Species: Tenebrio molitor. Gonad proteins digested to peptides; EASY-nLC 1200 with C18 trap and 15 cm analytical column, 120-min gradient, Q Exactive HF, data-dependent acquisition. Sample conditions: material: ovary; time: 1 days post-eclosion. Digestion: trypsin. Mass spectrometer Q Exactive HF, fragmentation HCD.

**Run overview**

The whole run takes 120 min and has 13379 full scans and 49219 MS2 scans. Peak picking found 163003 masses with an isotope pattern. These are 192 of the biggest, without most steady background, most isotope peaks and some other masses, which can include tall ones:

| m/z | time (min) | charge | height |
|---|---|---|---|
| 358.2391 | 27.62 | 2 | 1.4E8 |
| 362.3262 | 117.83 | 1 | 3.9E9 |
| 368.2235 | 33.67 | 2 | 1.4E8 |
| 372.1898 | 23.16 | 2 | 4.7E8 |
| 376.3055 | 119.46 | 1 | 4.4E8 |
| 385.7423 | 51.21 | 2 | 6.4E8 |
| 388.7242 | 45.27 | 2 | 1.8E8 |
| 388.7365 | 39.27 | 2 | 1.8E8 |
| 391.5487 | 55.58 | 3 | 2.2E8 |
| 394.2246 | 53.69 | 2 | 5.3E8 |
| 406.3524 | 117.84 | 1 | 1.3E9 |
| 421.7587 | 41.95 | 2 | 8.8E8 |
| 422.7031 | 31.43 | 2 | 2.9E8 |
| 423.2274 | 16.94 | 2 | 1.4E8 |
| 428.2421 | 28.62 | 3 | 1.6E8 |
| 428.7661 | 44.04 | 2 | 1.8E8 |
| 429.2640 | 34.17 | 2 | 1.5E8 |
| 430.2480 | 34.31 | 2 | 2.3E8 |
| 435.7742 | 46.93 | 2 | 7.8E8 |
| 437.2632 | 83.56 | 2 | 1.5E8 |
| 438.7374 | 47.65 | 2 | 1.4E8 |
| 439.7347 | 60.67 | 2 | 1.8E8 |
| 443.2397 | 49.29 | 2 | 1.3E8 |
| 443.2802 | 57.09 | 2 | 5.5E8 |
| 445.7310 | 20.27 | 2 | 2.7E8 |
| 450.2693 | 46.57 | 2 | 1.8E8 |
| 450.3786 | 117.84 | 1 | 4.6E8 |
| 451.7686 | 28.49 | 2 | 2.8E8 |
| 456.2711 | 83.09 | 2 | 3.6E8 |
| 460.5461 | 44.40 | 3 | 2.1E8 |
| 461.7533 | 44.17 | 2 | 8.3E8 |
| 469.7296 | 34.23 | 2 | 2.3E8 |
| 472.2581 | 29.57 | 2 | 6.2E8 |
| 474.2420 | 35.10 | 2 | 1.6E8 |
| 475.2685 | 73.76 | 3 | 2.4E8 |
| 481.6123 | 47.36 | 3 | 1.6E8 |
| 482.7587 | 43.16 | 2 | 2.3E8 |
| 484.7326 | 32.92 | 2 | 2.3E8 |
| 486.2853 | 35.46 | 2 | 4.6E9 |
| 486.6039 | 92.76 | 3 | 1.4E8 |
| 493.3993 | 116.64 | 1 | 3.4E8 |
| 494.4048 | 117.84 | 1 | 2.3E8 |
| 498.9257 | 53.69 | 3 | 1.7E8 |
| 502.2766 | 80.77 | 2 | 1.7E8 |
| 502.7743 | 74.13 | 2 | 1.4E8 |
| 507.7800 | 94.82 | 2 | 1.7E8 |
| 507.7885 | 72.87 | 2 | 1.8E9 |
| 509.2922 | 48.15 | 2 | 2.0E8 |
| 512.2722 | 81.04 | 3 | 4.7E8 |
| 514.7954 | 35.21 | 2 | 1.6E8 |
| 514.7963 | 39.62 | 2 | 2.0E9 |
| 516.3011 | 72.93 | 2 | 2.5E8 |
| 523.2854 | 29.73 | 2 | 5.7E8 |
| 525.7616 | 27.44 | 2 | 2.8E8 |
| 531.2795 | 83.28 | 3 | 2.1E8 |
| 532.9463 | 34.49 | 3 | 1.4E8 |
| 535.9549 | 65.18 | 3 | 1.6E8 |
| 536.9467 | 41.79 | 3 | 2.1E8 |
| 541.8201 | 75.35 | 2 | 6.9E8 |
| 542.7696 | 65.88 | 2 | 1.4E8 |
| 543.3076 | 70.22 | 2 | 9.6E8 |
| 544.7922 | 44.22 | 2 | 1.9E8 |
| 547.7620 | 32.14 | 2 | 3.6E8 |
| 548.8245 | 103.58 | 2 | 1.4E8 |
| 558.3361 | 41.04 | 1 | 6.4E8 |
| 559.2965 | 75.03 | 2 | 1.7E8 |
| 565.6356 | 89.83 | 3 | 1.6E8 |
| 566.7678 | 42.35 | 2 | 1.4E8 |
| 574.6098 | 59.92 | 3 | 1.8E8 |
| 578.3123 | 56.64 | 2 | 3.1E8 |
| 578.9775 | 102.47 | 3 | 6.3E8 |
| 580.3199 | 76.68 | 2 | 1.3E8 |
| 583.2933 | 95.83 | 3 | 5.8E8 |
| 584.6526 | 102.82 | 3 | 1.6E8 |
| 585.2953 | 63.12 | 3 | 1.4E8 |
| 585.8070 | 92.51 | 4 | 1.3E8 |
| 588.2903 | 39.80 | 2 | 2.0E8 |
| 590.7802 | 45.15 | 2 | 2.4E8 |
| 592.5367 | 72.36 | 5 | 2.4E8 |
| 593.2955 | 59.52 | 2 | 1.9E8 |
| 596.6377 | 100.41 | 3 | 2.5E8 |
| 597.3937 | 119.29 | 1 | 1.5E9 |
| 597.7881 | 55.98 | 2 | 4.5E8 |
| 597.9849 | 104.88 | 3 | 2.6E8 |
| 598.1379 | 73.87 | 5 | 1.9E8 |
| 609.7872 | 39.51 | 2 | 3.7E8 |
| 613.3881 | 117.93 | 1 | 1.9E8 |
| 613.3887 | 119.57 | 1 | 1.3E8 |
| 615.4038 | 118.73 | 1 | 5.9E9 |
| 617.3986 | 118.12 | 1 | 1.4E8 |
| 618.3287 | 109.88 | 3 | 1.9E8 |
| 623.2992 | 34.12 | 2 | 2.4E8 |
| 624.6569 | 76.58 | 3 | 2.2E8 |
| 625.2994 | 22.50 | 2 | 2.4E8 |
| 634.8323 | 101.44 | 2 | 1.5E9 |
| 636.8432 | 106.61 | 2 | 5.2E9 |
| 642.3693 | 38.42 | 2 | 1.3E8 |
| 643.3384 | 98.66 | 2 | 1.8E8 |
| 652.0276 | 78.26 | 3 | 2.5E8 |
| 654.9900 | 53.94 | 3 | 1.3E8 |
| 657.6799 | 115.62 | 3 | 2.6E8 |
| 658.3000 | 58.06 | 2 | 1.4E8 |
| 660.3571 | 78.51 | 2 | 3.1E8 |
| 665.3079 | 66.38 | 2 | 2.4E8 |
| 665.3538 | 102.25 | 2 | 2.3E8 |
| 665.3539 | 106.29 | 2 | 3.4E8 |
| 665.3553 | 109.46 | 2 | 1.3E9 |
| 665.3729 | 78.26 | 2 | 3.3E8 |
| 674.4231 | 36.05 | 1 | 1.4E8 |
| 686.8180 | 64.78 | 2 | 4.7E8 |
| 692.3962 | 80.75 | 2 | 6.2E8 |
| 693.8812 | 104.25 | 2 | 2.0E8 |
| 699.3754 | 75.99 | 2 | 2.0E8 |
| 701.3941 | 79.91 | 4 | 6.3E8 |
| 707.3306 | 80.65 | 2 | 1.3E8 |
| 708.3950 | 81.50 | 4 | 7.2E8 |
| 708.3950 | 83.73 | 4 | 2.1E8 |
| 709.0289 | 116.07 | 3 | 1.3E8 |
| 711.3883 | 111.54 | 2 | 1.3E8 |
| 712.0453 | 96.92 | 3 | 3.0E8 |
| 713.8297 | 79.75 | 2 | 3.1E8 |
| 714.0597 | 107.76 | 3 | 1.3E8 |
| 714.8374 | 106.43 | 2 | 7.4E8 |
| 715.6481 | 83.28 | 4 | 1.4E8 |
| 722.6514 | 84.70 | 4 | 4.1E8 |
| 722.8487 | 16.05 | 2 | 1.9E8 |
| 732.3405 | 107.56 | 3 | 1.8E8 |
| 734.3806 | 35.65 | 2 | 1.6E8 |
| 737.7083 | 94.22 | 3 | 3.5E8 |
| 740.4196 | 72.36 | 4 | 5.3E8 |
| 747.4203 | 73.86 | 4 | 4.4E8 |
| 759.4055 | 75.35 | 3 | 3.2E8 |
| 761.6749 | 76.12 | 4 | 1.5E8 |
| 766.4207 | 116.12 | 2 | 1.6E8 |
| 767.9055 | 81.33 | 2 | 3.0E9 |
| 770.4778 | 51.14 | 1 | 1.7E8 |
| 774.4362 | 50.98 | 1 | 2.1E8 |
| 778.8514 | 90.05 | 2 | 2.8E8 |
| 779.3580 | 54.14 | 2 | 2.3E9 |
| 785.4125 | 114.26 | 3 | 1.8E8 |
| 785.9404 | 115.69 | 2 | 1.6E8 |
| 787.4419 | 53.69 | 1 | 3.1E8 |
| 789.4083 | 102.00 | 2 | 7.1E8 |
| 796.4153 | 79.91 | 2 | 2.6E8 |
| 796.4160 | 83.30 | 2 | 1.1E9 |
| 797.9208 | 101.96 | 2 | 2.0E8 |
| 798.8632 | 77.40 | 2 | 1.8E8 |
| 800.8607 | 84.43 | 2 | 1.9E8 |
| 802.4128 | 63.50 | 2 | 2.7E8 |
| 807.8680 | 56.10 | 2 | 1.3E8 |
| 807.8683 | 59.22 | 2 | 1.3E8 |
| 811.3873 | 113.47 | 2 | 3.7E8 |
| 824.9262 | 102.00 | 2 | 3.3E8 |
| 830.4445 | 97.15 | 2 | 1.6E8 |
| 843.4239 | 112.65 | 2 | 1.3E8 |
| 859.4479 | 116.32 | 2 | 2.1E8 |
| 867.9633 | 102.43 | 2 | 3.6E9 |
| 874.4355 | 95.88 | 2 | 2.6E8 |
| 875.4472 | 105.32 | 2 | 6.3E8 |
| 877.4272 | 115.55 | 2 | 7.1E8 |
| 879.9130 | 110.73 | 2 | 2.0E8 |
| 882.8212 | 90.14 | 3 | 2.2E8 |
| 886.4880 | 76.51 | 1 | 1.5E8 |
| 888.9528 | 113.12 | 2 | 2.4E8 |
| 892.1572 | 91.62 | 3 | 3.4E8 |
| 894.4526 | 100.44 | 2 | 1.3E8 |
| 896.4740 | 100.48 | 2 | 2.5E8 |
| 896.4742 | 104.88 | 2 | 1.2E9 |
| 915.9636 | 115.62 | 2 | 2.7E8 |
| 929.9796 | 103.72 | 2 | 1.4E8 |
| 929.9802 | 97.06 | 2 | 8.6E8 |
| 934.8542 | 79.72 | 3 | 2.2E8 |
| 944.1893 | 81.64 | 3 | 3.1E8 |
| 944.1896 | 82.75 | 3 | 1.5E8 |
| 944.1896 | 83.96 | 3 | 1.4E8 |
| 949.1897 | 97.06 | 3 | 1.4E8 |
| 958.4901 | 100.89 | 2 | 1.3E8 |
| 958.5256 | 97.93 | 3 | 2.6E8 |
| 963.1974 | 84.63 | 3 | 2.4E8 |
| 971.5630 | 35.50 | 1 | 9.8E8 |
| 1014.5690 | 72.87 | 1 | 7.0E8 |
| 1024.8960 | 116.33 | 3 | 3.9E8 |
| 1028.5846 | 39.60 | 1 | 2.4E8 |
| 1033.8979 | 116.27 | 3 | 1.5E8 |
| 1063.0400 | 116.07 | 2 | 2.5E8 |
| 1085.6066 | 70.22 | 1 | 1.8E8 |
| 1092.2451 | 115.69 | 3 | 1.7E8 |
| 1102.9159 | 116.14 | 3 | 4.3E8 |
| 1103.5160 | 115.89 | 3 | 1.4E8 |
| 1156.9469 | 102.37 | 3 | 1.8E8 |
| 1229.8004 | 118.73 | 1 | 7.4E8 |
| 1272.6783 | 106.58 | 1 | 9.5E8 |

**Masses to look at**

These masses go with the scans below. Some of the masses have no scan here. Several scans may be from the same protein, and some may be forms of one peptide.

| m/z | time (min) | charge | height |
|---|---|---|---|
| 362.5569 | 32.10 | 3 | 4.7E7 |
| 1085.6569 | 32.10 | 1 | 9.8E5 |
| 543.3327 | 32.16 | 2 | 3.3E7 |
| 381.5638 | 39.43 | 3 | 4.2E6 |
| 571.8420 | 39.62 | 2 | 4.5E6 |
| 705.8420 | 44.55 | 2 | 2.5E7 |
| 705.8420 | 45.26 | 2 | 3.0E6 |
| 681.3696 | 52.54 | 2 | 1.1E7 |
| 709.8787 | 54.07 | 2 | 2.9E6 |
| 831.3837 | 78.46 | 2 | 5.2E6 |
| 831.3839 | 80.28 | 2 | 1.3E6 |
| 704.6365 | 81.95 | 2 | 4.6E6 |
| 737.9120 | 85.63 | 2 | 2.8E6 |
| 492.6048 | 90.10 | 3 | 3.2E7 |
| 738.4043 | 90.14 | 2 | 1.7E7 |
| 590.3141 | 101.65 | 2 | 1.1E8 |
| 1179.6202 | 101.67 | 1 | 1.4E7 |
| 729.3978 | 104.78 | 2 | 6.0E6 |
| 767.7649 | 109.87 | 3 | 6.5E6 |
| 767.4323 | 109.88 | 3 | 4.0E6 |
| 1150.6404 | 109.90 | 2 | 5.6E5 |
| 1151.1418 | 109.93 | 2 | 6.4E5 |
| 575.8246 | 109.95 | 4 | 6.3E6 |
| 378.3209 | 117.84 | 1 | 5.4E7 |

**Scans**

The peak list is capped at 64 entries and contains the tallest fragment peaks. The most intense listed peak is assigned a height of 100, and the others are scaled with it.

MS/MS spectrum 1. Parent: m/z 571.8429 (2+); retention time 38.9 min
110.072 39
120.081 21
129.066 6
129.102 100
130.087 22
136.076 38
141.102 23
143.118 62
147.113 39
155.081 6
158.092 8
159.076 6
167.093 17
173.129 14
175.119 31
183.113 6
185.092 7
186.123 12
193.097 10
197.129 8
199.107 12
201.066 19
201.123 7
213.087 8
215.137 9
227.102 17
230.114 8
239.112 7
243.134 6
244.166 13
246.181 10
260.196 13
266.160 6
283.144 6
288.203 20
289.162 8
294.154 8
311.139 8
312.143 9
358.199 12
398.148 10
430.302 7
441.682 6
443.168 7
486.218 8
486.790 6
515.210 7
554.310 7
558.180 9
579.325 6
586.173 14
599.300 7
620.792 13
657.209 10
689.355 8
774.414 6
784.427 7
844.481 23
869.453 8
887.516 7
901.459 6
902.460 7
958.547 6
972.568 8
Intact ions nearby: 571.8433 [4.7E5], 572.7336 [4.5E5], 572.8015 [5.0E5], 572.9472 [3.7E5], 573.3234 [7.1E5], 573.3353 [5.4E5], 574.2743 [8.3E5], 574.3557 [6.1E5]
Best match: [Carbamidomethyl]-LKDEAVAIVK
Confidence: 90%
Peak labels:
129.102	y1-H2O
130.087	y1-NH3
143.118	a1
147.113	y1
246.181	y2
430.302	y4
486.790	y9++
784.427	b7
844.481	y8
972.568	y9

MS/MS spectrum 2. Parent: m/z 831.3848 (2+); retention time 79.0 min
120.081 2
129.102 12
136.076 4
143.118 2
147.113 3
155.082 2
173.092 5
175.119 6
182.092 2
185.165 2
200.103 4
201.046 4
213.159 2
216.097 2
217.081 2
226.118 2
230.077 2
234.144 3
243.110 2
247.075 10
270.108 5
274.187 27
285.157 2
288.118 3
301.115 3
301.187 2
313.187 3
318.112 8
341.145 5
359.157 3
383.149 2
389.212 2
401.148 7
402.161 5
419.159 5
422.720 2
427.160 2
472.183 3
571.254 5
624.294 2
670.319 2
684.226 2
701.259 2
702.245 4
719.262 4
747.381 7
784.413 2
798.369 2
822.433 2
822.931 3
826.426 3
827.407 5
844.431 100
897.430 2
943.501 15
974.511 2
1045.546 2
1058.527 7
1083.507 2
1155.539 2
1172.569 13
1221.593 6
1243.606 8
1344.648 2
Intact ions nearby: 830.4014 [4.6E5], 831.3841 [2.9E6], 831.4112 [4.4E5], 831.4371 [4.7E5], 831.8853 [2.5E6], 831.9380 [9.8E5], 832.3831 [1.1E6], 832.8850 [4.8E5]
Best match: MDATANDVPPNFDVR
Confidence: 99%
Peak labels:
120.081	Imm-F
155.082	int AT-H2O
173.092	int AT
175.119	y1
230.077	int ND
247.075	b2
270.108	int DAT-H2O
274.187	y2
288.118	int DAT
301.115	int AND
318.112	b3
359.157	int DATA
389.212	y3
401.148	b4-H2O
402.161	int TAND
419.159	b4
422.720	y7++
472.183	b5-H2O
571.254	int PPNFD
670.319	int PPNFDV
701.259	b7-H2O
702.245	b7-NH3
719.262	b7
747.381	y6
826.426	y7-H2O
827.407	y7-NH3
844.431	y7
943.501	y8
1058.527	y9
1155.539	y10-NH3
1172.569	y10
1243.606	y11
1344.648	y12

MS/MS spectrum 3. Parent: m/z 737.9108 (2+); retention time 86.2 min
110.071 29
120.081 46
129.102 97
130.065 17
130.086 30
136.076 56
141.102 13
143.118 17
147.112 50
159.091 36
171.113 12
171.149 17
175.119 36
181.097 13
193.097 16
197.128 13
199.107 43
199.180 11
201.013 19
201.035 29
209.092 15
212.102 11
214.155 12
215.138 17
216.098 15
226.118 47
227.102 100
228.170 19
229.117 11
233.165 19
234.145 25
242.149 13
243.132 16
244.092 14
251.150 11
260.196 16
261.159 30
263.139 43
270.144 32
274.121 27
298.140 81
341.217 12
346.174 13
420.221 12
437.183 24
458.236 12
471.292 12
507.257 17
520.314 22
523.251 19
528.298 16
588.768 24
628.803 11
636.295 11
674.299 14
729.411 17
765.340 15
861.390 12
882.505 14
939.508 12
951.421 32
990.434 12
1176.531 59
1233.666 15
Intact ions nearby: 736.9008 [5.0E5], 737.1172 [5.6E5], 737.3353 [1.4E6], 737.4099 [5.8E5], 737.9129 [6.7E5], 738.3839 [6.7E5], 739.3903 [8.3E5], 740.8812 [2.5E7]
Best match: QLLDDKLEPYLK
Confidence: 90%
Peak labels:
129.102	y1-H2O
130.086	y1-NH3
136.076	Imm-Y
147.112	y1
214.155	a2
242.149	b2
260.196	y2
520.314	y4
1233.666	y10

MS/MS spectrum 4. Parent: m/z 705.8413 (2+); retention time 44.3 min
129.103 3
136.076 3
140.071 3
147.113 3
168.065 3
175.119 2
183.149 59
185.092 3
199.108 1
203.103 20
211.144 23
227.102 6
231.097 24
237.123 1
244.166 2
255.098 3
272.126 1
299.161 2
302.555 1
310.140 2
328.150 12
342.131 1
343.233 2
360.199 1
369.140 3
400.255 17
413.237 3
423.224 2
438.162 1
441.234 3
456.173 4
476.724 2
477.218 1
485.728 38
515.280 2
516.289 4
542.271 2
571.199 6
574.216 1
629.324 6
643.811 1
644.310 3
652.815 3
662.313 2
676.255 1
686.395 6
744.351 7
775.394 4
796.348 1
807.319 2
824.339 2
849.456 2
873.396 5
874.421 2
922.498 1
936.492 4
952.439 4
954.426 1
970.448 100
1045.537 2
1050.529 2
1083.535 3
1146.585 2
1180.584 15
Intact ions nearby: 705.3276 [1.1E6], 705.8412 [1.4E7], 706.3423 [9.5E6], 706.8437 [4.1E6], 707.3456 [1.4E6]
Best match: TEPIPEDNDGPVK
Confidence: 99%
Peak labels:
129.103	y1-H2O
147.113	y1
183.149	int PI-CO
199.108	int EP-CO
203.103	a2
211.144	int PI
227.102	int EP
231.097	b2
310.140	b3-H2O
328.150	b3
342.131	int PED
343.233	y3
400.255	y4
413.237	a4
423.224	b4-H2O
441.234	b4
456.173	int PEDN
476.724	y9-H2O++
477.218	y9-NH3++
485.728	y9++
515.280	y5
542.271	y10++
571.199	int PEDND
629.324	y6
744.351	y7
873.396	y8
952.439	y9-H2O
970.448	y9
1083.535	y10
1180.584	y11

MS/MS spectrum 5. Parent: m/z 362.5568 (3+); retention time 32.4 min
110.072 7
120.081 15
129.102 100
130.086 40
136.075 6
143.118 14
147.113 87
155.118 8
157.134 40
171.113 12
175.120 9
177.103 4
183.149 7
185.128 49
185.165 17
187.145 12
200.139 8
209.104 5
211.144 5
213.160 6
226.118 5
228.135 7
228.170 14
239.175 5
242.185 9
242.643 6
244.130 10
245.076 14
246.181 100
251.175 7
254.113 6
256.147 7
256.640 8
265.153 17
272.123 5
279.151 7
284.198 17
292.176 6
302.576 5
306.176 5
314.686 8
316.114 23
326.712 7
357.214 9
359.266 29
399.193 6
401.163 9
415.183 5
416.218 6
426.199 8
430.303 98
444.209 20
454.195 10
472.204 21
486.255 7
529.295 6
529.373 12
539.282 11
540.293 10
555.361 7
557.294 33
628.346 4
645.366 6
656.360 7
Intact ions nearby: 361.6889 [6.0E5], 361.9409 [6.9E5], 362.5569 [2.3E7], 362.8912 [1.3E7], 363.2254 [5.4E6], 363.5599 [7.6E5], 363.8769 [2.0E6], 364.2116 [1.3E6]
Against scan 1, this peptide measures about 57.02 Da lighter. Shared peaks include that scan's y1, y2 and y4.
Best match: LKDEAVAIVK
Confidence: 99%
Peak labels:
129.102	y1-H2O
130.086	y1-NH3
143.118	int AV-CO
147.113	y1
157.134	int AI-CO
171.113	int AV
185.128	int AI
185.165	int IV-CO
213.160	int IV
228.170	y2-H2O
242.185	b2
244.130	int KD
245.076	int DE
246.181	y2
279.151	b5++
284.198	int VAI
316.114	int DEA
357.214	b3
359.266	y3
415.183	int DEAV
430.303	y4
444.209	int KDEA
486.255	b4
529.295	a5
529.373	y5
539.282	b5-H2O
557.294	b5
656.360	b6

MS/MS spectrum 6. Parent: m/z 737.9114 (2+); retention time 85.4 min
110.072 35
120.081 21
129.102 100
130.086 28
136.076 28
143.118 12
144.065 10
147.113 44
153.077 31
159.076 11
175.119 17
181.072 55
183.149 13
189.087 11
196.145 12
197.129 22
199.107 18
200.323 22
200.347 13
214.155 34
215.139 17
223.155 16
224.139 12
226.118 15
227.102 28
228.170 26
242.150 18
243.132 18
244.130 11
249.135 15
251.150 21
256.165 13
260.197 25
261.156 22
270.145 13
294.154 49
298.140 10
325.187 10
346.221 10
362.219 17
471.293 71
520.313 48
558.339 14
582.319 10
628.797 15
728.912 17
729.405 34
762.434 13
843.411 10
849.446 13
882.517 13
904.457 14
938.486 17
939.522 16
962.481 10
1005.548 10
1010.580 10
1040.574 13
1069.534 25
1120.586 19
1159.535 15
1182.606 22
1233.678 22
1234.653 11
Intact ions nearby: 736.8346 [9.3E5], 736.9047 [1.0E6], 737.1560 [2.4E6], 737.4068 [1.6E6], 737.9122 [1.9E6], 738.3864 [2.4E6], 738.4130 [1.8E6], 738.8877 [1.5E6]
Same precursor as scan 3. Shared peaks include scan 3's b2, y1, y2, y4 and y10.
Best match: QLLDDKLEPYLK
Confidence: 99%
Peak labels:
129.102	y1-H2O
130.086	y1-NH3
136.076	Imm-Y
147.113	y1
214.155	a2
224.139	b2-H2O
242.150	b2
260.197	y2
520.313	y4
728.912	parent-H2O++
729.405	parent-NH3++
762.434	y6
938.486	b8-NH3
1120.586	y9
1233.678	y10

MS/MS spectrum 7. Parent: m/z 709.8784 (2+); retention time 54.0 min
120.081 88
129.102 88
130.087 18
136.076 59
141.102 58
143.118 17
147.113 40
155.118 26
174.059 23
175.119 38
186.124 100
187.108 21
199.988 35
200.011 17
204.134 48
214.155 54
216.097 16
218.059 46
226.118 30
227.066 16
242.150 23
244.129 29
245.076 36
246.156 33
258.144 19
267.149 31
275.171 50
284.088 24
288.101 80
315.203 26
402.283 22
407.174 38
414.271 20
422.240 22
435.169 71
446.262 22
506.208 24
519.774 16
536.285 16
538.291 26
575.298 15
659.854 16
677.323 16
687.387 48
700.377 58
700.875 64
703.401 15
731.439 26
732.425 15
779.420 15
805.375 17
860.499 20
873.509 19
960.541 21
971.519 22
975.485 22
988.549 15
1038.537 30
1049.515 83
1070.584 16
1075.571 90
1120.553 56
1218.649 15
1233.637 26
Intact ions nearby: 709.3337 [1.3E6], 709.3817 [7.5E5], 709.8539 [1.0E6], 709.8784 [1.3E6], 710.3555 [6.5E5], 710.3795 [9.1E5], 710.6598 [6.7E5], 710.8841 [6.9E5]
Best match: [Carbamidomethyl]-KLAPVYDELGEK
Confidence: 70%
Could also be: K[Carbamidomethyl]LAPVYDELGEK (20%)
Peak labels (top candidate):
129.102	y1-H2O
130.087	y1-NH3
136.076	Imm-Y
147.113	y1
186.124	b1
258.144	y2-H2O
446.262	y4
575.298	y5
700.875	parent-H2O++
1049.515	y9
1120.553	y10
1233.637	y11

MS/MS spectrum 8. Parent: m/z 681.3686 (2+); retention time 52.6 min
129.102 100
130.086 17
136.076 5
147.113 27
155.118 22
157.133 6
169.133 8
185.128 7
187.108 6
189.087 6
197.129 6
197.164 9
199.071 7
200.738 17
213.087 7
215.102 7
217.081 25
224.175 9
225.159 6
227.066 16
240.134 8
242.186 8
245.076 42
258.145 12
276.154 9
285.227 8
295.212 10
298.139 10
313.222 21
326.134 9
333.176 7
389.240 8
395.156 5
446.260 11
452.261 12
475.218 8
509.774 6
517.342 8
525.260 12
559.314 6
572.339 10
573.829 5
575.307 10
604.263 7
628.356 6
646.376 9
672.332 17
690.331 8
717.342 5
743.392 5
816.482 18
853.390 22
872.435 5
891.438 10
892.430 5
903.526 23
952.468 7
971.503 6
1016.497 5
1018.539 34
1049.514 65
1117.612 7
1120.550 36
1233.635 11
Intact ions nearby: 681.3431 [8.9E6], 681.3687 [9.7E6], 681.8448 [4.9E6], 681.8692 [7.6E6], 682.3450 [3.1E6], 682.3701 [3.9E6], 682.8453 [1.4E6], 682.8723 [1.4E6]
Best match: KLAPVYDELGEK
Confidence: 99%
Peak labels:
129.102	y1-H2O
130.086	y1-NH3
136.076	Imm-Y
147.113	y1
224.175	b2-H2O
225.159	b2-NH3
242.186	b2
258.145	y2-H2O
276.154	y2
285.227	a3
295.212	b3-H2O
313.222	b3
333.176	y3
446.260	y4
475.218	int PVYD
525.260	y9++
575.307	y5
604.263	int PVYDE
690.331	y6
717.342	int PVYDEL
853.390	y7
952.468	y8
1049.514	y9
1120.550	y10
1233.635	y11
Looks chimeric with: EDVDSGLEKLEK (2+, m/z 681.34): b2 245.076, y3 389.240, y5 646.376, y7 816.482, y9 1018.539, y10 1117.612

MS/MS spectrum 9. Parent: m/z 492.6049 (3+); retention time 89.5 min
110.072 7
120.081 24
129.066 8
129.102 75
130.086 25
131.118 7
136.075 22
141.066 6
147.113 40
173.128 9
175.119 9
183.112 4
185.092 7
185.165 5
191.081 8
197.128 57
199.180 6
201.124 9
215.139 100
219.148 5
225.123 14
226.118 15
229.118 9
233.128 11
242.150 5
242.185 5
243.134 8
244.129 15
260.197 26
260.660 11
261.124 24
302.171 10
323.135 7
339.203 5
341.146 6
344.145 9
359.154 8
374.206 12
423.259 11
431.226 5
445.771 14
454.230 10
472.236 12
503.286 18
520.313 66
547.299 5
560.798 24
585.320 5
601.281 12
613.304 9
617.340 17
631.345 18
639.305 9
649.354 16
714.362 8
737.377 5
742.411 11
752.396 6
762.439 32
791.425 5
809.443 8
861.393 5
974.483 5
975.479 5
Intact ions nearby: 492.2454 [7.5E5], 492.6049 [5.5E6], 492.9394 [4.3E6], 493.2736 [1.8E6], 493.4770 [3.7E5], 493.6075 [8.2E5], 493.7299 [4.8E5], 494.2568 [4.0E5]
Relative to scan 6, this peptide measures about 0.98 Da heavier. Recurring here: that scan's y1, y2, y4 and y6. Moved by the same mass: that scan's b2 to 243.134.
Best match: Q[Deamidated]LLDDKLEPYLK
Confidence: 98%
Peak labels:
129.102	y1-H2O
130.086	y1-NH3
136.075	Imm-Y
147.113	y1
201.124	int LD-CO
215.139	a2
225.123	b2-H2O
229.118	int LD
233.128	int PY-CO
242.185	y2-H2O
243.134	b2
244.129	int DK
260.197	y2
260.660	y4++
261.124	int PY
344.145	int LDD
359.154	int DDK
374.206	int PYL
423.259	y3
445.771	y7++
503.286	y8++
520.313	y4
560.798	y9++
617.340	y10++
631.345	y5-H2O
649.354	y5
714.362	b6
762.439	y6
809.443	b7-H2O

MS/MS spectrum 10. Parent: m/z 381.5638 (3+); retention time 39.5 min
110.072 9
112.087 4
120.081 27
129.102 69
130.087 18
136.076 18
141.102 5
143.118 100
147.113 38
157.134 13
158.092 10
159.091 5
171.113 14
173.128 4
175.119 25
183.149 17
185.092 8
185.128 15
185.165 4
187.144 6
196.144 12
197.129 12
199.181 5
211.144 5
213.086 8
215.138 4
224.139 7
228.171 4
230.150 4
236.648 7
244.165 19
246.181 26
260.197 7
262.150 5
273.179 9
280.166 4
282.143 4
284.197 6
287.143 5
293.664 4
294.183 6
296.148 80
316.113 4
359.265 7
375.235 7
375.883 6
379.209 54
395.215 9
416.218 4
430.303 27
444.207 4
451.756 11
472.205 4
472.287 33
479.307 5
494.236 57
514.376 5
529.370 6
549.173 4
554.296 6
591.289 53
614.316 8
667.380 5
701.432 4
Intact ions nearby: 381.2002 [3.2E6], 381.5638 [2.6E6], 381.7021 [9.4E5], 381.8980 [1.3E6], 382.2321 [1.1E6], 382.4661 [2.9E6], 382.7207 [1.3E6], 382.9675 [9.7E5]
Same neutral mass as scan 1, in a different charge state. Shared peaks include that scan's y1, y2 and y4.
Best match: [Carbamidomethyl]-LKDEAVAIVK
Confidence: 50%
Could also be: LKDE[Carbamidomethyl]AVAIVK (15%); LKD[Carbamidomethyl]EAVAIVK (10%)
Peak labels (top candidate):
129.102	y1-H2O
130.087	y1-NH3
141.102	b2-H2O++
143.118	a1
147.113	y1
171.113	b1
228.171	y2-H2O
246.181	y2
284.197	int VAI
316.113	int DEA
359.265	y3
430.303	y4
444.207	int KDEA
529.370	y5
614.316	b5

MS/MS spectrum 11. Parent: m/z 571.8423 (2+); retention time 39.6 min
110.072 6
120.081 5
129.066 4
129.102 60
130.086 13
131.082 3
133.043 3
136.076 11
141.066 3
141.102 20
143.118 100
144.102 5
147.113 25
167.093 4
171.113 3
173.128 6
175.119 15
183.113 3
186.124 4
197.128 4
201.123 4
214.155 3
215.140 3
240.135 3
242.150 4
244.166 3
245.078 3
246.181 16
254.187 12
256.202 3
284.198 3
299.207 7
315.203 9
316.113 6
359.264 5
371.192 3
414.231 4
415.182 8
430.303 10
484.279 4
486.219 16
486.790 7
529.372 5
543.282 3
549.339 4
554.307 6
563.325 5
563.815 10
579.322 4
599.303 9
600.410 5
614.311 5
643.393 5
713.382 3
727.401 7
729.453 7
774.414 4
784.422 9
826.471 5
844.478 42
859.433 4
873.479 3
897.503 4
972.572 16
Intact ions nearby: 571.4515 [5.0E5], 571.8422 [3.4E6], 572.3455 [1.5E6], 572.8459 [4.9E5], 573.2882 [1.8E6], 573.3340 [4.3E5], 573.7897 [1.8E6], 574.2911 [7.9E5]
Same precursor as scan 1. Shared peaks include that scan's b7, y1, y2, y4, y8, y9 and y9++.
Best match: [Carbamidomethyl]-LKDEAVAIVK
Confidence: 85%
Peak labels:
129.102	y1-H2O
130.086	y1-NH3
143.118	a1
147.113	y1
171.113	b1
242.150	int AVA
245.078	int DE
246.181	y2
284.198	int VAI
299.207	b2
316.113	int DEA
359.264	y3
371.192	int EAVA
414.231	b3
415.182	int DEAV
430.303	y4
486.790	y9++
529.372	y5
543.282	b4
563.325	parent-NH3++
600.410	y6
614.311	b5
713.382	b6
729.453	y7
784.422	b7
826.471	y8-H2O
844.478	y8
897.503	b8
972.572	y9

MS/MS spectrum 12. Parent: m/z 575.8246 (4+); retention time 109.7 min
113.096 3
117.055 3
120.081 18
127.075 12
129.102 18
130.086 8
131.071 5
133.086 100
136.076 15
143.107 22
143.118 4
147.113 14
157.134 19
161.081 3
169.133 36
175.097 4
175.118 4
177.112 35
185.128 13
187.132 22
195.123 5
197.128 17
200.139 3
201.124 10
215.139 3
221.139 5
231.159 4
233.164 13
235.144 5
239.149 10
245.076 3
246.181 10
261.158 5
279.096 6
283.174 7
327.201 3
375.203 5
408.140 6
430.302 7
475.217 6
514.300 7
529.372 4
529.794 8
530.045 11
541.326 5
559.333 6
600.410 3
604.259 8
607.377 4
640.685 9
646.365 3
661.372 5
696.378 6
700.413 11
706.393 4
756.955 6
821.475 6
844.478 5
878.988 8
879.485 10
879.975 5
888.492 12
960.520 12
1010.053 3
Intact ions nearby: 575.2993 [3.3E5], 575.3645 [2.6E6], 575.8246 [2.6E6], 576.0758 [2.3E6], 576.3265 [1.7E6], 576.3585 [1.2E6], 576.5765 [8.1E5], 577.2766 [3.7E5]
Compared with scan 1, this peptide measures about 1157.60 Da heavier. The peaks in common include scan 1's y1, y2, y4 and y8.
Best match: LAPVYDELGEKLKDEAVAIVK
Confidence: 99%
Peak labels:
129.102	y1-H2O
130.086	y1-NH3
136.076	Imm-Y
147.113	y1
157.134	a2
185.128	b2
246.181	y2
408.140	int YDE
430.302	y4
475.217	int PVYD
529.372	y5
529.794	y19++++
530.045	y19++++ isotope
600.410	y6
604.259	int PVYDE
607.377	y11++
640.685	y17+++
700.413	y13++
756.955	y14++
821.475	y15++
844.478	y8
878.988	y16++
879.485	y16++ isotope
960.520	y17++
1010.053	y18++

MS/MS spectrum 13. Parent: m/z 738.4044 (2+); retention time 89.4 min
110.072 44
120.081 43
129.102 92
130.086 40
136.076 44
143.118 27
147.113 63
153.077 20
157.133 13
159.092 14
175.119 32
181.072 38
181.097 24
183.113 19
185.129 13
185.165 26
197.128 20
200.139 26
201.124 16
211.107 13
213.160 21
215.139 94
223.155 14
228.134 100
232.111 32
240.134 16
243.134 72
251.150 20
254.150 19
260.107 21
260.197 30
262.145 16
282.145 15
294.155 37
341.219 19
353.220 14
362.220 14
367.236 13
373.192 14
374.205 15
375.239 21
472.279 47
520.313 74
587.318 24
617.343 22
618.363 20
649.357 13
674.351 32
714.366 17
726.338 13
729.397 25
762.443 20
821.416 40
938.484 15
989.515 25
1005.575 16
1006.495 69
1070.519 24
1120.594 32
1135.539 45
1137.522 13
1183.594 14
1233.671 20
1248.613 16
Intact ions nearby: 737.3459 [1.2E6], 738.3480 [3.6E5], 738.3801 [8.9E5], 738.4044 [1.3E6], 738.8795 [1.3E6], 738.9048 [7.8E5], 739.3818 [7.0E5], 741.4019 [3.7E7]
The same neutral mass as scan 9, in a different charge state and at about the same time. The peaks in common include scan 9's b2, b6, y1, y2, y4, y5, y6 and y10++.
Best match: Q[Deamidated]LLDDKLEPYLK
Confidence: 98%
Peak labels:
129.102	y1-H2O
130.086	y1-NH3
136.076	Imm-Y
147.113	y1
215.139	a2
243.134	b2
260.197	y2
374.205	int PYL
520.313	y4
617.343	y10++
649.357	y5
714.366	b6
729.397	parent-H2O++
762.443	y6
938.484	b8-H2O
1120.594	y9
1233.671	y10

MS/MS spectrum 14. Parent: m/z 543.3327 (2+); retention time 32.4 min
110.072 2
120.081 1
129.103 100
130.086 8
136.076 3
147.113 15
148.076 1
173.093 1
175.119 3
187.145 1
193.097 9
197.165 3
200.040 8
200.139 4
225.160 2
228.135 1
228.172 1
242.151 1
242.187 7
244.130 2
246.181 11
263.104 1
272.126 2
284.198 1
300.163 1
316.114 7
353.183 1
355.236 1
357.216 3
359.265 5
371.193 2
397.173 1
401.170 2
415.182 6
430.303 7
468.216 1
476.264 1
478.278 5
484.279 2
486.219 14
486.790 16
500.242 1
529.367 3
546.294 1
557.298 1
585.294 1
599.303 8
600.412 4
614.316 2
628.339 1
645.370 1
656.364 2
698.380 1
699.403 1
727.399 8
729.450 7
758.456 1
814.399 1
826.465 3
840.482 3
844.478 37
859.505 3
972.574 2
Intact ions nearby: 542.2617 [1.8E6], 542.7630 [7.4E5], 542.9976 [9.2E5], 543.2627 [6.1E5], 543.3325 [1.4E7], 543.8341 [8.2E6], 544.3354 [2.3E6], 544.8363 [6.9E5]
The same neutral mass as scan 5, at another charge and at about the same time. Recurring here: scan 5's b3, b5, b6, y1, y2, y3, y4 and y5.
Best match: LKDEAVAIVK
Confidence: 99%
Peak labels:
129.103	y1-H2O
130.086	y1-NH3
147.113	y1
225.160	b2-NH3
228.172	y2-H2O
242.151	int AVA
242.187	b2
244.130	int KD
246.181	y2
284.198	int VAI
316.114	int DEA
355.236	int AVAI
357.216	b3
359.265	y3
371.193	int EAVA
415.182	int DEAV
430.303	y4
478.278	y9-NH3++
486.790	y9++
529.367	y5
557.298	b5
600.412	y6
656.364	b6
699.403	a7
727.399	b7
729.450	y7
826.465	y8-H2O
840.482	b8
844.478	y8
972.574	y9

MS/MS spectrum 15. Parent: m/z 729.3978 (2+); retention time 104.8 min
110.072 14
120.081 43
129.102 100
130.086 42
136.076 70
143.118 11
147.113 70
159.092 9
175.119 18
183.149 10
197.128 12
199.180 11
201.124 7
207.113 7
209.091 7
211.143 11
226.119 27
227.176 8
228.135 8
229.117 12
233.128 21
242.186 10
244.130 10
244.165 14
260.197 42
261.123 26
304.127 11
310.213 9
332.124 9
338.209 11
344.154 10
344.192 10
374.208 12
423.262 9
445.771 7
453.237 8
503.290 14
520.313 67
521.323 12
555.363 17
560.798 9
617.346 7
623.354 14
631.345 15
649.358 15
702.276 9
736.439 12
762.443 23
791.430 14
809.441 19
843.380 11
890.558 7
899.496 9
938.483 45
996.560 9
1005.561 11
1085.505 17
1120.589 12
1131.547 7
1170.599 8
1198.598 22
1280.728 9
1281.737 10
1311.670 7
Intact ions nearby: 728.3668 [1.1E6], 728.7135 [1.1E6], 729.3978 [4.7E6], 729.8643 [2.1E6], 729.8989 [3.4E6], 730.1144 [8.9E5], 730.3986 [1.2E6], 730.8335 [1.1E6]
Relative to scan 3, this peptide measures about 17.03 Da lighter. Recurring here: that scan's y1, y2 and y4.
Best match: [Gln->pyro-Glu]-QLLDDKLEPYLK
Confidence: 99%
Peak labels:
129.102	y1-H2O
130.086	y1-NH3
136.076	Imm-Y
147.113	y1
197.128	a2
199.180	int LL-CO
201.124	int LD-CO
207.113	b2-H2O
227.176	int LL
229.117	int LD
233.128	int PY-CO
242.186	y2-H2O
244.130	int DK
260.197	y2
261.123	int PY
310.213	a3
338.209	b3
374.208	int PYL
423.262	y3
445.771	y7++
453.237	b4
503.290	y8++
520.313	y4
560.798	y9++
617.346	y10++
631.345	y5-H2O
649.358	y5
762.443	y6
791.430	b7-H2O
809.441	b7
938.483	b8
1005.561	y8
1120.589	y9
1170.599	a10
1198.598	b10

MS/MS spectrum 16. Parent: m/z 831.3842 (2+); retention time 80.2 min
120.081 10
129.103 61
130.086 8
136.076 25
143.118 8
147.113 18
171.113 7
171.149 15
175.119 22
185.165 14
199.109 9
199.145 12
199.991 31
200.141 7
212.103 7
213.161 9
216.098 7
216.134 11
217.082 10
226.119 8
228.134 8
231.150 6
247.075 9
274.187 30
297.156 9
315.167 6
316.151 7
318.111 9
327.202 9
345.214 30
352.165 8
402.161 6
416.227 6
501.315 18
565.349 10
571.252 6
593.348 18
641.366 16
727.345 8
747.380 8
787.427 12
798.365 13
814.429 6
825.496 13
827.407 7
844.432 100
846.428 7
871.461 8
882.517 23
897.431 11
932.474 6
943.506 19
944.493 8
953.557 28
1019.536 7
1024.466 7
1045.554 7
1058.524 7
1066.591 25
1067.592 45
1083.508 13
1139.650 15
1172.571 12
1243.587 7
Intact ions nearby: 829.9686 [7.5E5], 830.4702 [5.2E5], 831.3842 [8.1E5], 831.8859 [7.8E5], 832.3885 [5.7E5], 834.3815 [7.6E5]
The same precursor as scan 2. Shared peaks include scan 2's b3, y1, y2, y6, y7, y8, y9 and y10.
Best match: MDATANDVPPNFDVR
Confidence: 99%
Peak labels:
120.081	Imm-F
175.119	y1
247.075	b2
274.187	y2
318.111	b3
402.161	int TAND
571.252	int PPNFD
747.380	y6
827.407	y7-NH3
844.432	y7
943.506	y8
1058.524	y9
1172.571	y10
Looks chimeric with: KFFGLPVGATPAQPTK (2+, m/z 829.97): y1 147.113, y3 345.214, b5 593.348, y6 641.366, y11 1066.591

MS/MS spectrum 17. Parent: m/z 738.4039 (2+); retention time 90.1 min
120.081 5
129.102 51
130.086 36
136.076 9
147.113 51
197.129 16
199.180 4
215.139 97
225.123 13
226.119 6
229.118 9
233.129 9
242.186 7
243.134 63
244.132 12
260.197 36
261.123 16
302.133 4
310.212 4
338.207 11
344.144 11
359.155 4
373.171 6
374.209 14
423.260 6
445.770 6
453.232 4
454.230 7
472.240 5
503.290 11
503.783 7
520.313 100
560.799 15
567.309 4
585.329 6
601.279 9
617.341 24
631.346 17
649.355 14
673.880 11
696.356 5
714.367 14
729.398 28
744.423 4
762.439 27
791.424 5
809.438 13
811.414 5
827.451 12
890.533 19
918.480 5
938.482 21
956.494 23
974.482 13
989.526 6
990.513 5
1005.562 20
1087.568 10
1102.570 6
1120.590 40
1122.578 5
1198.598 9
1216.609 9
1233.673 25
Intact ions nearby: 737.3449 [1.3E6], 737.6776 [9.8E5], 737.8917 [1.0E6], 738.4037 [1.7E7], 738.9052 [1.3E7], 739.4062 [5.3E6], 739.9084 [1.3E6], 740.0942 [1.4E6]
Same neutral mass as scan 9, in a different charge state. Recurring here: that scan's y2, y3, y4, y5, y6, y7++, y9++ and y10++.
Best match: Q[Deamidated]LLDDKLEPYLK
Confidence: 99%
Peak labels:
129.102	y1-H2O
130.086	y1-NH3
136.076	Imm-Y
147.113	y1
215.139	a2
225.123	b2-H2O
229.118	int LD
233.129	int PY-CO
242.186	y2-H2O
243.134	b2
260.197	y2
261.123	int PY
338.207	b3-H2O
344.144	int LDD
359.155	int DDK
374.209	int PYL
423.260	y3
445.770	y7++
453.232	b4-H2O
472.240	int LDDK
520.313	y4
560.799	y9++
617.341	y10++
631.346	y5-H2O
649.355	y5
673.880	y11++
696.356	b6-H2O
714.367	b6
729.398	parent-H2O++
744.423	y6-H2O
762.439	y6
809.438	b7-H2O
827.451	b7
890.533	y7
938.482	b8-H2O
956.494	b8
1005.562	y8
1102.570	y9-H2O
1120.590	y9
1198.598	b10-H2O
1216.609	b10
1233.673	y10

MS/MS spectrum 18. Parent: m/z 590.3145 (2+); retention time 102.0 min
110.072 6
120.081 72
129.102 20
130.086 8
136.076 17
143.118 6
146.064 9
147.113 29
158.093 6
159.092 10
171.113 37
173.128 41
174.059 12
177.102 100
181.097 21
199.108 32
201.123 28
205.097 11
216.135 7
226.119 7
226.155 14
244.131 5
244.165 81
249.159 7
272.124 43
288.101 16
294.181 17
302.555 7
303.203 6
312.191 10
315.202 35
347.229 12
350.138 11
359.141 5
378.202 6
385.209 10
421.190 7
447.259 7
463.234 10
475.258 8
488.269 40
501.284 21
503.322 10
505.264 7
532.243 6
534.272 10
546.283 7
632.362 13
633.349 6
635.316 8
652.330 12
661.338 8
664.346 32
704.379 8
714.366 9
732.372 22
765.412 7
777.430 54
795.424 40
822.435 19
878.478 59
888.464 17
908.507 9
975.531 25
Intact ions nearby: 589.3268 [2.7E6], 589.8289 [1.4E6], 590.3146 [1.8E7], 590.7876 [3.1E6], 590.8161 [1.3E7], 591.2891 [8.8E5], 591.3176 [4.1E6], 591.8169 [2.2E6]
Best match: GFPTLYWAPK
Confidence: 99%
Peak labels:
120.081	Imm-F
129.102	y1-H2O
130.086	y1-NH3
136.076	Imm-Y
147.113	y1
159.092	Imm-W
171.113	int PT-CO
177.102	a2
181.097	int PT-H2O
199.108	int PT
205.097	b2
226.155	y2-H2O
244.165	y2
294.181	int PTL-H2O
312.191	int PTL
315.202	y3
378.202	int TLY
421.190	int YWA
463.234	int LYW
475.258	int PTLY
488.269	y8++
501.284	y4
534.272	int LYWA
661.338	b6-H2O
664.346	y5
732.372	int PTLYWA
777.430	y6
878.478	y7
975.531	y8

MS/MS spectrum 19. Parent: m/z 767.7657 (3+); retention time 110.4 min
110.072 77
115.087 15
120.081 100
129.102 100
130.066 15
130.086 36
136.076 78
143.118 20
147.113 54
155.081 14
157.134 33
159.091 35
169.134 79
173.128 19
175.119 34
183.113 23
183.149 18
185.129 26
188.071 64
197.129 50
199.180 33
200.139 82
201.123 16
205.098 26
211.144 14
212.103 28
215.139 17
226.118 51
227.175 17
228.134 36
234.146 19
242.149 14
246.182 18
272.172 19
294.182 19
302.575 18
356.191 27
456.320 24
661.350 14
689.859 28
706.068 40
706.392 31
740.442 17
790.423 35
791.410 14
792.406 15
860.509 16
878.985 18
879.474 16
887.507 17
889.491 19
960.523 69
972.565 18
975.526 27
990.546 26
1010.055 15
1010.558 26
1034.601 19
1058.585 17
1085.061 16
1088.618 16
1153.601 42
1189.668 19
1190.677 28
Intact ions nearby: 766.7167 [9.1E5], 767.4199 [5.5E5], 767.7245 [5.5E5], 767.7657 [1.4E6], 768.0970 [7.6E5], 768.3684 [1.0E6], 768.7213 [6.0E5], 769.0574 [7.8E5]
Best match: LAPVYDELGEKLKDEAVAIVK isolated at M+1
Confidence: 90%
Peak labels:
129.102	y1-H2O
130.086	y1-NH3
136.076	Imm-Y
147.113	y1
157.134	a2
185.129	b2
246.182	y2
878.985	y16++
960.523	y17++
972.565	y9
1010.055	y18++
1010.558	y18++ isotope
1058.585	y19++

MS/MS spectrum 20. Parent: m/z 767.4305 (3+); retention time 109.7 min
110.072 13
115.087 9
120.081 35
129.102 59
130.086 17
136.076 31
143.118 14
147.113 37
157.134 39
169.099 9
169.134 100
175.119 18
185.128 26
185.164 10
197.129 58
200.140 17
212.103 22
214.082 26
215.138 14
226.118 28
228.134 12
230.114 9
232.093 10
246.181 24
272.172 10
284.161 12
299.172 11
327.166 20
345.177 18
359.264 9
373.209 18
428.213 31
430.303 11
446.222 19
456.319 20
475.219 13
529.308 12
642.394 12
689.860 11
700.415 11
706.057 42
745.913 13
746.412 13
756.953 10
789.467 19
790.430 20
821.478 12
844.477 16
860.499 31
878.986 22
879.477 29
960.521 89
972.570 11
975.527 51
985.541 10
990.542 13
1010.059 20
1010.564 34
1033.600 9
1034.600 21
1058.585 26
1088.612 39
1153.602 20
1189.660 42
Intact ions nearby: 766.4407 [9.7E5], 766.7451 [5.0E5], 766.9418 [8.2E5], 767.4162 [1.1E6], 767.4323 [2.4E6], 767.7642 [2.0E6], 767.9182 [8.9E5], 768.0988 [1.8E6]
The same neutral mass as scan 12, in a different charge state and at about the same time. The peaks in common include scan 12's y4, y8, y13++, y14++, y15++, y16++, y17++ and y18++.
Best match: LAPVYDELGEKLKDEAVAIVK
Confidence: 99%
Peak labels:
129.102	y1-H2O
130.086	y1-NH3
136.076	Imm-Y
147.113	y1
157.134	a2
185.128	b2
246.181	y2
359.264	y3
430.303	y4
475.219	int PVYD
700.415	y13++
706.057	y19+++
756.953	y14++
821.478	y15++
844.477	y8
878.986	y16++
960.521	y17++
972.570	y9
1010.059	y18++
1010.564	y18++ isotope
1058.585	y19++

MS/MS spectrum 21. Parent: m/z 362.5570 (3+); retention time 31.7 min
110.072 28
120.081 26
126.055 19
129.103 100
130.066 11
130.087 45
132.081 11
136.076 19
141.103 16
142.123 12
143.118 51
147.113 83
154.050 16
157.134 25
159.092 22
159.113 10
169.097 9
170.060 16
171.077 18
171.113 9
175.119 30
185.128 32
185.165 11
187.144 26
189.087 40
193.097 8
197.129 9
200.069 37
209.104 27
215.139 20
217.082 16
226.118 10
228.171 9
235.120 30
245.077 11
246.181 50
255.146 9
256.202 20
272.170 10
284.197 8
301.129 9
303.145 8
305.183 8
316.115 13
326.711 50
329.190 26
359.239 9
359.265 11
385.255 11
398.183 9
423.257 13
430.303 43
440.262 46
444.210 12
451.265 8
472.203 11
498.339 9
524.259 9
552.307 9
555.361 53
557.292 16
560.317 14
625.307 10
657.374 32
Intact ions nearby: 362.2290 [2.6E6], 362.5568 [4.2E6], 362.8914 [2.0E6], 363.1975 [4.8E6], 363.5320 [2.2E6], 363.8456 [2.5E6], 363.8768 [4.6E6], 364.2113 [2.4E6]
Same precursor as scan 5. Shared peaks include scan 5's b5, y1, y2, y3 and y4.
Best match: LKDEAVAIVK
Confidence: 99%
Peak labels:
129.103	y1-H2O
130.087	y1-NH3
147.113	y1
228.171	y2-H2O
235.120	b4-NH3++
246.181	y2
359.265	y3
430.303	y4
557.292	b5

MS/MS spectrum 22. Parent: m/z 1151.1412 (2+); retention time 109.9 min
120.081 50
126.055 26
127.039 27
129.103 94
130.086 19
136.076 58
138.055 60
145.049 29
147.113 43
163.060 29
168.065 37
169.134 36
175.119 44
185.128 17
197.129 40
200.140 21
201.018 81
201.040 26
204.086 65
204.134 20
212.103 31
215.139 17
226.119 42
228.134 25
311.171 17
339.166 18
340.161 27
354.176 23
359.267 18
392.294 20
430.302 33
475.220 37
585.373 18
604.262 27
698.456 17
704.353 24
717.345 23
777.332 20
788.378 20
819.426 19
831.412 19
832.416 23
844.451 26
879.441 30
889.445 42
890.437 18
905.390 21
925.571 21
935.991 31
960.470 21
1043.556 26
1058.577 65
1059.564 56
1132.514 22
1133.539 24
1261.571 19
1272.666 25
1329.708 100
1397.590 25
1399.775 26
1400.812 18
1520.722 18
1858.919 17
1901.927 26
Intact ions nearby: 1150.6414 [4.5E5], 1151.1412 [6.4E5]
Best match: LAPVYDELGEKLKDEAVAIVK isolated at M+1
Confidence: 80%
Peak labels:
129.103	y1-H2O
130.086	y1-NH3
136.076	Imm-Y
147.113	y1
185.128	b2
359.267	y3
430.302	y4
788.378	b7
935.991	b17++
1058.577	y19++

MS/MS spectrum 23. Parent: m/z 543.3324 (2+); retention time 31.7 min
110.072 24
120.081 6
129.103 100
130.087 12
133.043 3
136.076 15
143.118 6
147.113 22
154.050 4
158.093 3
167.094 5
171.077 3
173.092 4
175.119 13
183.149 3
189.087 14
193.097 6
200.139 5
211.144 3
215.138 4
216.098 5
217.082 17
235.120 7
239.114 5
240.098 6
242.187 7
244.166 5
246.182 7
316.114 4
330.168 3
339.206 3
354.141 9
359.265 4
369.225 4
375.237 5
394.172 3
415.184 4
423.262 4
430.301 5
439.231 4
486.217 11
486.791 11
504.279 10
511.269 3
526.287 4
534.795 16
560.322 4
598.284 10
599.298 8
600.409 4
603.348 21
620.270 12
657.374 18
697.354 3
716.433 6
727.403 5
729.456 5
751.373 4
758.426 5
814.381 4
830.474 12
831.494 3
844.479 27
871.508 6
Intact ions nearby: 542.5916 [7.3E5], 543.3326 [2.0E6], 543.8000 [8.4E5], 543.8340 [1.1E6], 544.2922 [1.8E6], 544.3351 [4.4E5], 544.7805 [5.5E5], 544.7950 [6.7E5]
Same precursor as scan 14. Shared peaks include scan 14's y1, y2, y3, y4, y6, y7, y8 and y9++.
Best match: LKDEAVAIVK
Confidence: 99%
Peak labels:
129.103	y1-H2O
130.087	y1-NH3
147.113	y1
242.187	b2
246.182	y2
339.206	b3-H2O
359.265	y3
430.301	y4
486.791	y9++
600.409	y6
727.403	b7
729.456	y7
844.479	y8
Looks chimeric with: QQNIVETVR (2+, m/z 543.80): y1 175.119, y3 375.237, y4 504.279, y5 603.348, y6 716.433, y7 830.474

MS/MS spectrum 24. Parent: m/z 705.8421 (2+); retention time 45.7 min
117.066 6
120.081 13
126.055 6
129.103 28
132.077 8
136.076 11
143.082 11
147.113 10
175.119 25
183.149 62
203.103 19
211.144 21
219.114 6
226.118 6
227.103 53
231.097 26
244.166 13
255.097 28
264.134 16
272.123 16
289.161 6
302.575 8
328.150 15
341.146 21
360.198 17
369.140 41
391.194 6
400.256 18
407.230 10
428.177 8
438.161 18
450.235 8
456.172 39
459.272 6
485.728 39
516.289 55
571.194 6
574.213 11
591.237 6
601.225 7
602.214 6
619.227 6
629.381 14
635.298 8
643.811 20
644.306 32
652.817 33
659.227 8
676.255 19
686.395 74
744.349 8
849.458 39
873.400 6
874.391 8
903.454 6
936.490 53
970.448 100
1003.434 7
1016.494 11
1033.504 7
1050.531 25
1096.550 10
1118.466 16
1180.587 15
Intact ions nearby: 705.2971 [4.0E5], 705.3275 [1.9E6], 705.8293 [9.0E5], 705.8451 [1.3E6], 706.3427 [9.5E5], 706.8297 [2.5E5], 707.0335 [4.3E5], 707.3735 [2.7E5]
Same precursor as scan 4. Recurring here: that scan's b3, y1, y4, y7, y8, y9, y9++ and y11.
Best match: TEPIPEDNDGPVK
Confidence: 99%
Peak labels:
129.103	y1-H2O
147.113	y1
203.103	a2
231.097	b2
328.150	b3
400.256	y4
456.172	int PEDN
485.728	y9++
744.349	y7
873.400	y8
970.448	y9
1180.587	y11

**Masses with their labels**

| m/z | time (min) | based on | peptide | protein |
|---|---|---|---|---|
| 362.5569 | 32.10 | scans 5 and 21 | LKDEAVAIVK | Xaa-Pro dipeptidase (A0A8J6HBC0) |
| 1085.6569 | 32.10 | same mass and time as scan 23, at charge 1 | LKDEAVAIVK | Xaa-Pro dipeptidase (A0A8J6HBC0) |
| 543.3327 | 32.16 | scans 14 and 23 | LKDEAVAIVK | Xaa-Pro dipeptidase (A0A8J6HBC0) |
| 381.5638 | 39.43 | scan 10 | [Carbamidomethyl]-LKDEAVAIVK (uncertain) | Xaa-Pro dipeptidase (A0A8J6HBC0), if the peptide is right |
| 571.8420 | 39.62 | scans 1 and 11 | [Carbamidomethyl]-LKDEAVAIVK | Xaa-Pro dipeptidase (A0A8J6HBC0) |
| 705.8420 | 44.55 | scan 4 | TEPIPEDNDGPVK | Xaa-Pro dipeptidase (A0A8J6HBC0) |
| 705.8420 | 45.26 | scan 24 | TEPIPEDNDGPVK | Xaa-Pro dipeptidase (A0A8J6HBC0) |
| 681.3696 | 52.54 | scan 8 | KLAPVYDELGEK | Xaa-Pro dipeptidase (A0A8J6HBC0) |
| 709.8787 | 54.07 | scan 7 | [Carbamidomethyl]-KLAPVYDELGEK (site uncertain) | Xaa-Pro dipeptidase (A0A8J6HBC0) |
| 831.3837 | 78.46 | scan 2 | MDATANDVPPNFDVR | Xaa-Pro dipeptidase (A0A8J6HBC0) |
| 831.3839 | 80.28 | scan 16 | MDATANDVPPNFDVR | Xaa-Pro dipeptidase (A0A8J6HBC0) |
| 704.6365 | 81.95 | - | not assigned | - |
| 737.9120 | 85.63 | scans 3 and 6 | QLLDDKLEPYLK | Xaa-Pro dipeptidase (A0A8J6HBC0) |
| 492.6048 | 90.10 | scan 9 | Q[Deamidated]LLDDKLEPYLK | Xaa-Pro dipeptidase (A0A8J6HBC0) |
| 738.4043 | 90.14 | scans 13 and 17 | Q[Deamidated]LLDDKLEPYLK | Xaa-Pro dipeptidase (A0A8J6HBC0) |
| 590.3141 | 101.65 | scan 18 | GFPTLYWAPK | Xaa-Pro dipeptidase (A0A8J6HBC0) |
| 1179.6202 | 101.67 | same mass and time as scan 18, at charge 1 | GFPTLYWAPK | Xaa-Pro dipeptidase (A0A8J6HBC0) |
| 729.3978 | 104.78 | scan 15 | [Gln->pyro-Glu]-QLLDDKLEPYLK | Xaa-Pro dipeptidase (A0A8J6HBC0) |
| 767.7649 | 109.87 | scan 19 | LAPVYDELGEKLKDEAVAIVK isolated at M+1 | Xaa-Pro dipeptidase (A0A8J6HBC0) |
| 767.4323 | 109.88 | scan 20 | LAPVYDELGEKLKDEAVAIVK | Xaa-Pro dipeptidase (A0A8J6HBC0) |
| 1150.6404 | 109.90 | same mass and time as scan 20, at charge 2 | LAPVYDELGEKLKDEAVAIVK | Xaa-Pro dipeptidase (A0A8J6HBC0) |
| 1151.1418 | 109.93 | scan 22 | LAPVYDELGEKLKDEAVAIVK isolated at M+1 (uncertain) | Xaa-Pro dipeptidase (A0A8J6HBC0), if the peptide is right |
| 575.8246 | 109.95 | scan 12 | LAPVYDELGEKLKDEAVAIVK | Xaa-Pro dipeptidase (A0A8J6HBC0) |
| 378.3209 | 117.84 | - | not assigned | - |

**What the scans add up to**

- Scans 1, 2, 3, 4, 5, 6, 7, 8, 9, 11, 12, 13, 14, 15, 16, 17, 18, 19, 20, 21, 23 and 24: 7 peptides of Xaa-Pro dipeptidase (GEV33_007111, A0A8J6HBC0). These scans cover residues 344-368 and 400-446 of its 2178 residues. Scans 10 and 22 may belong here too.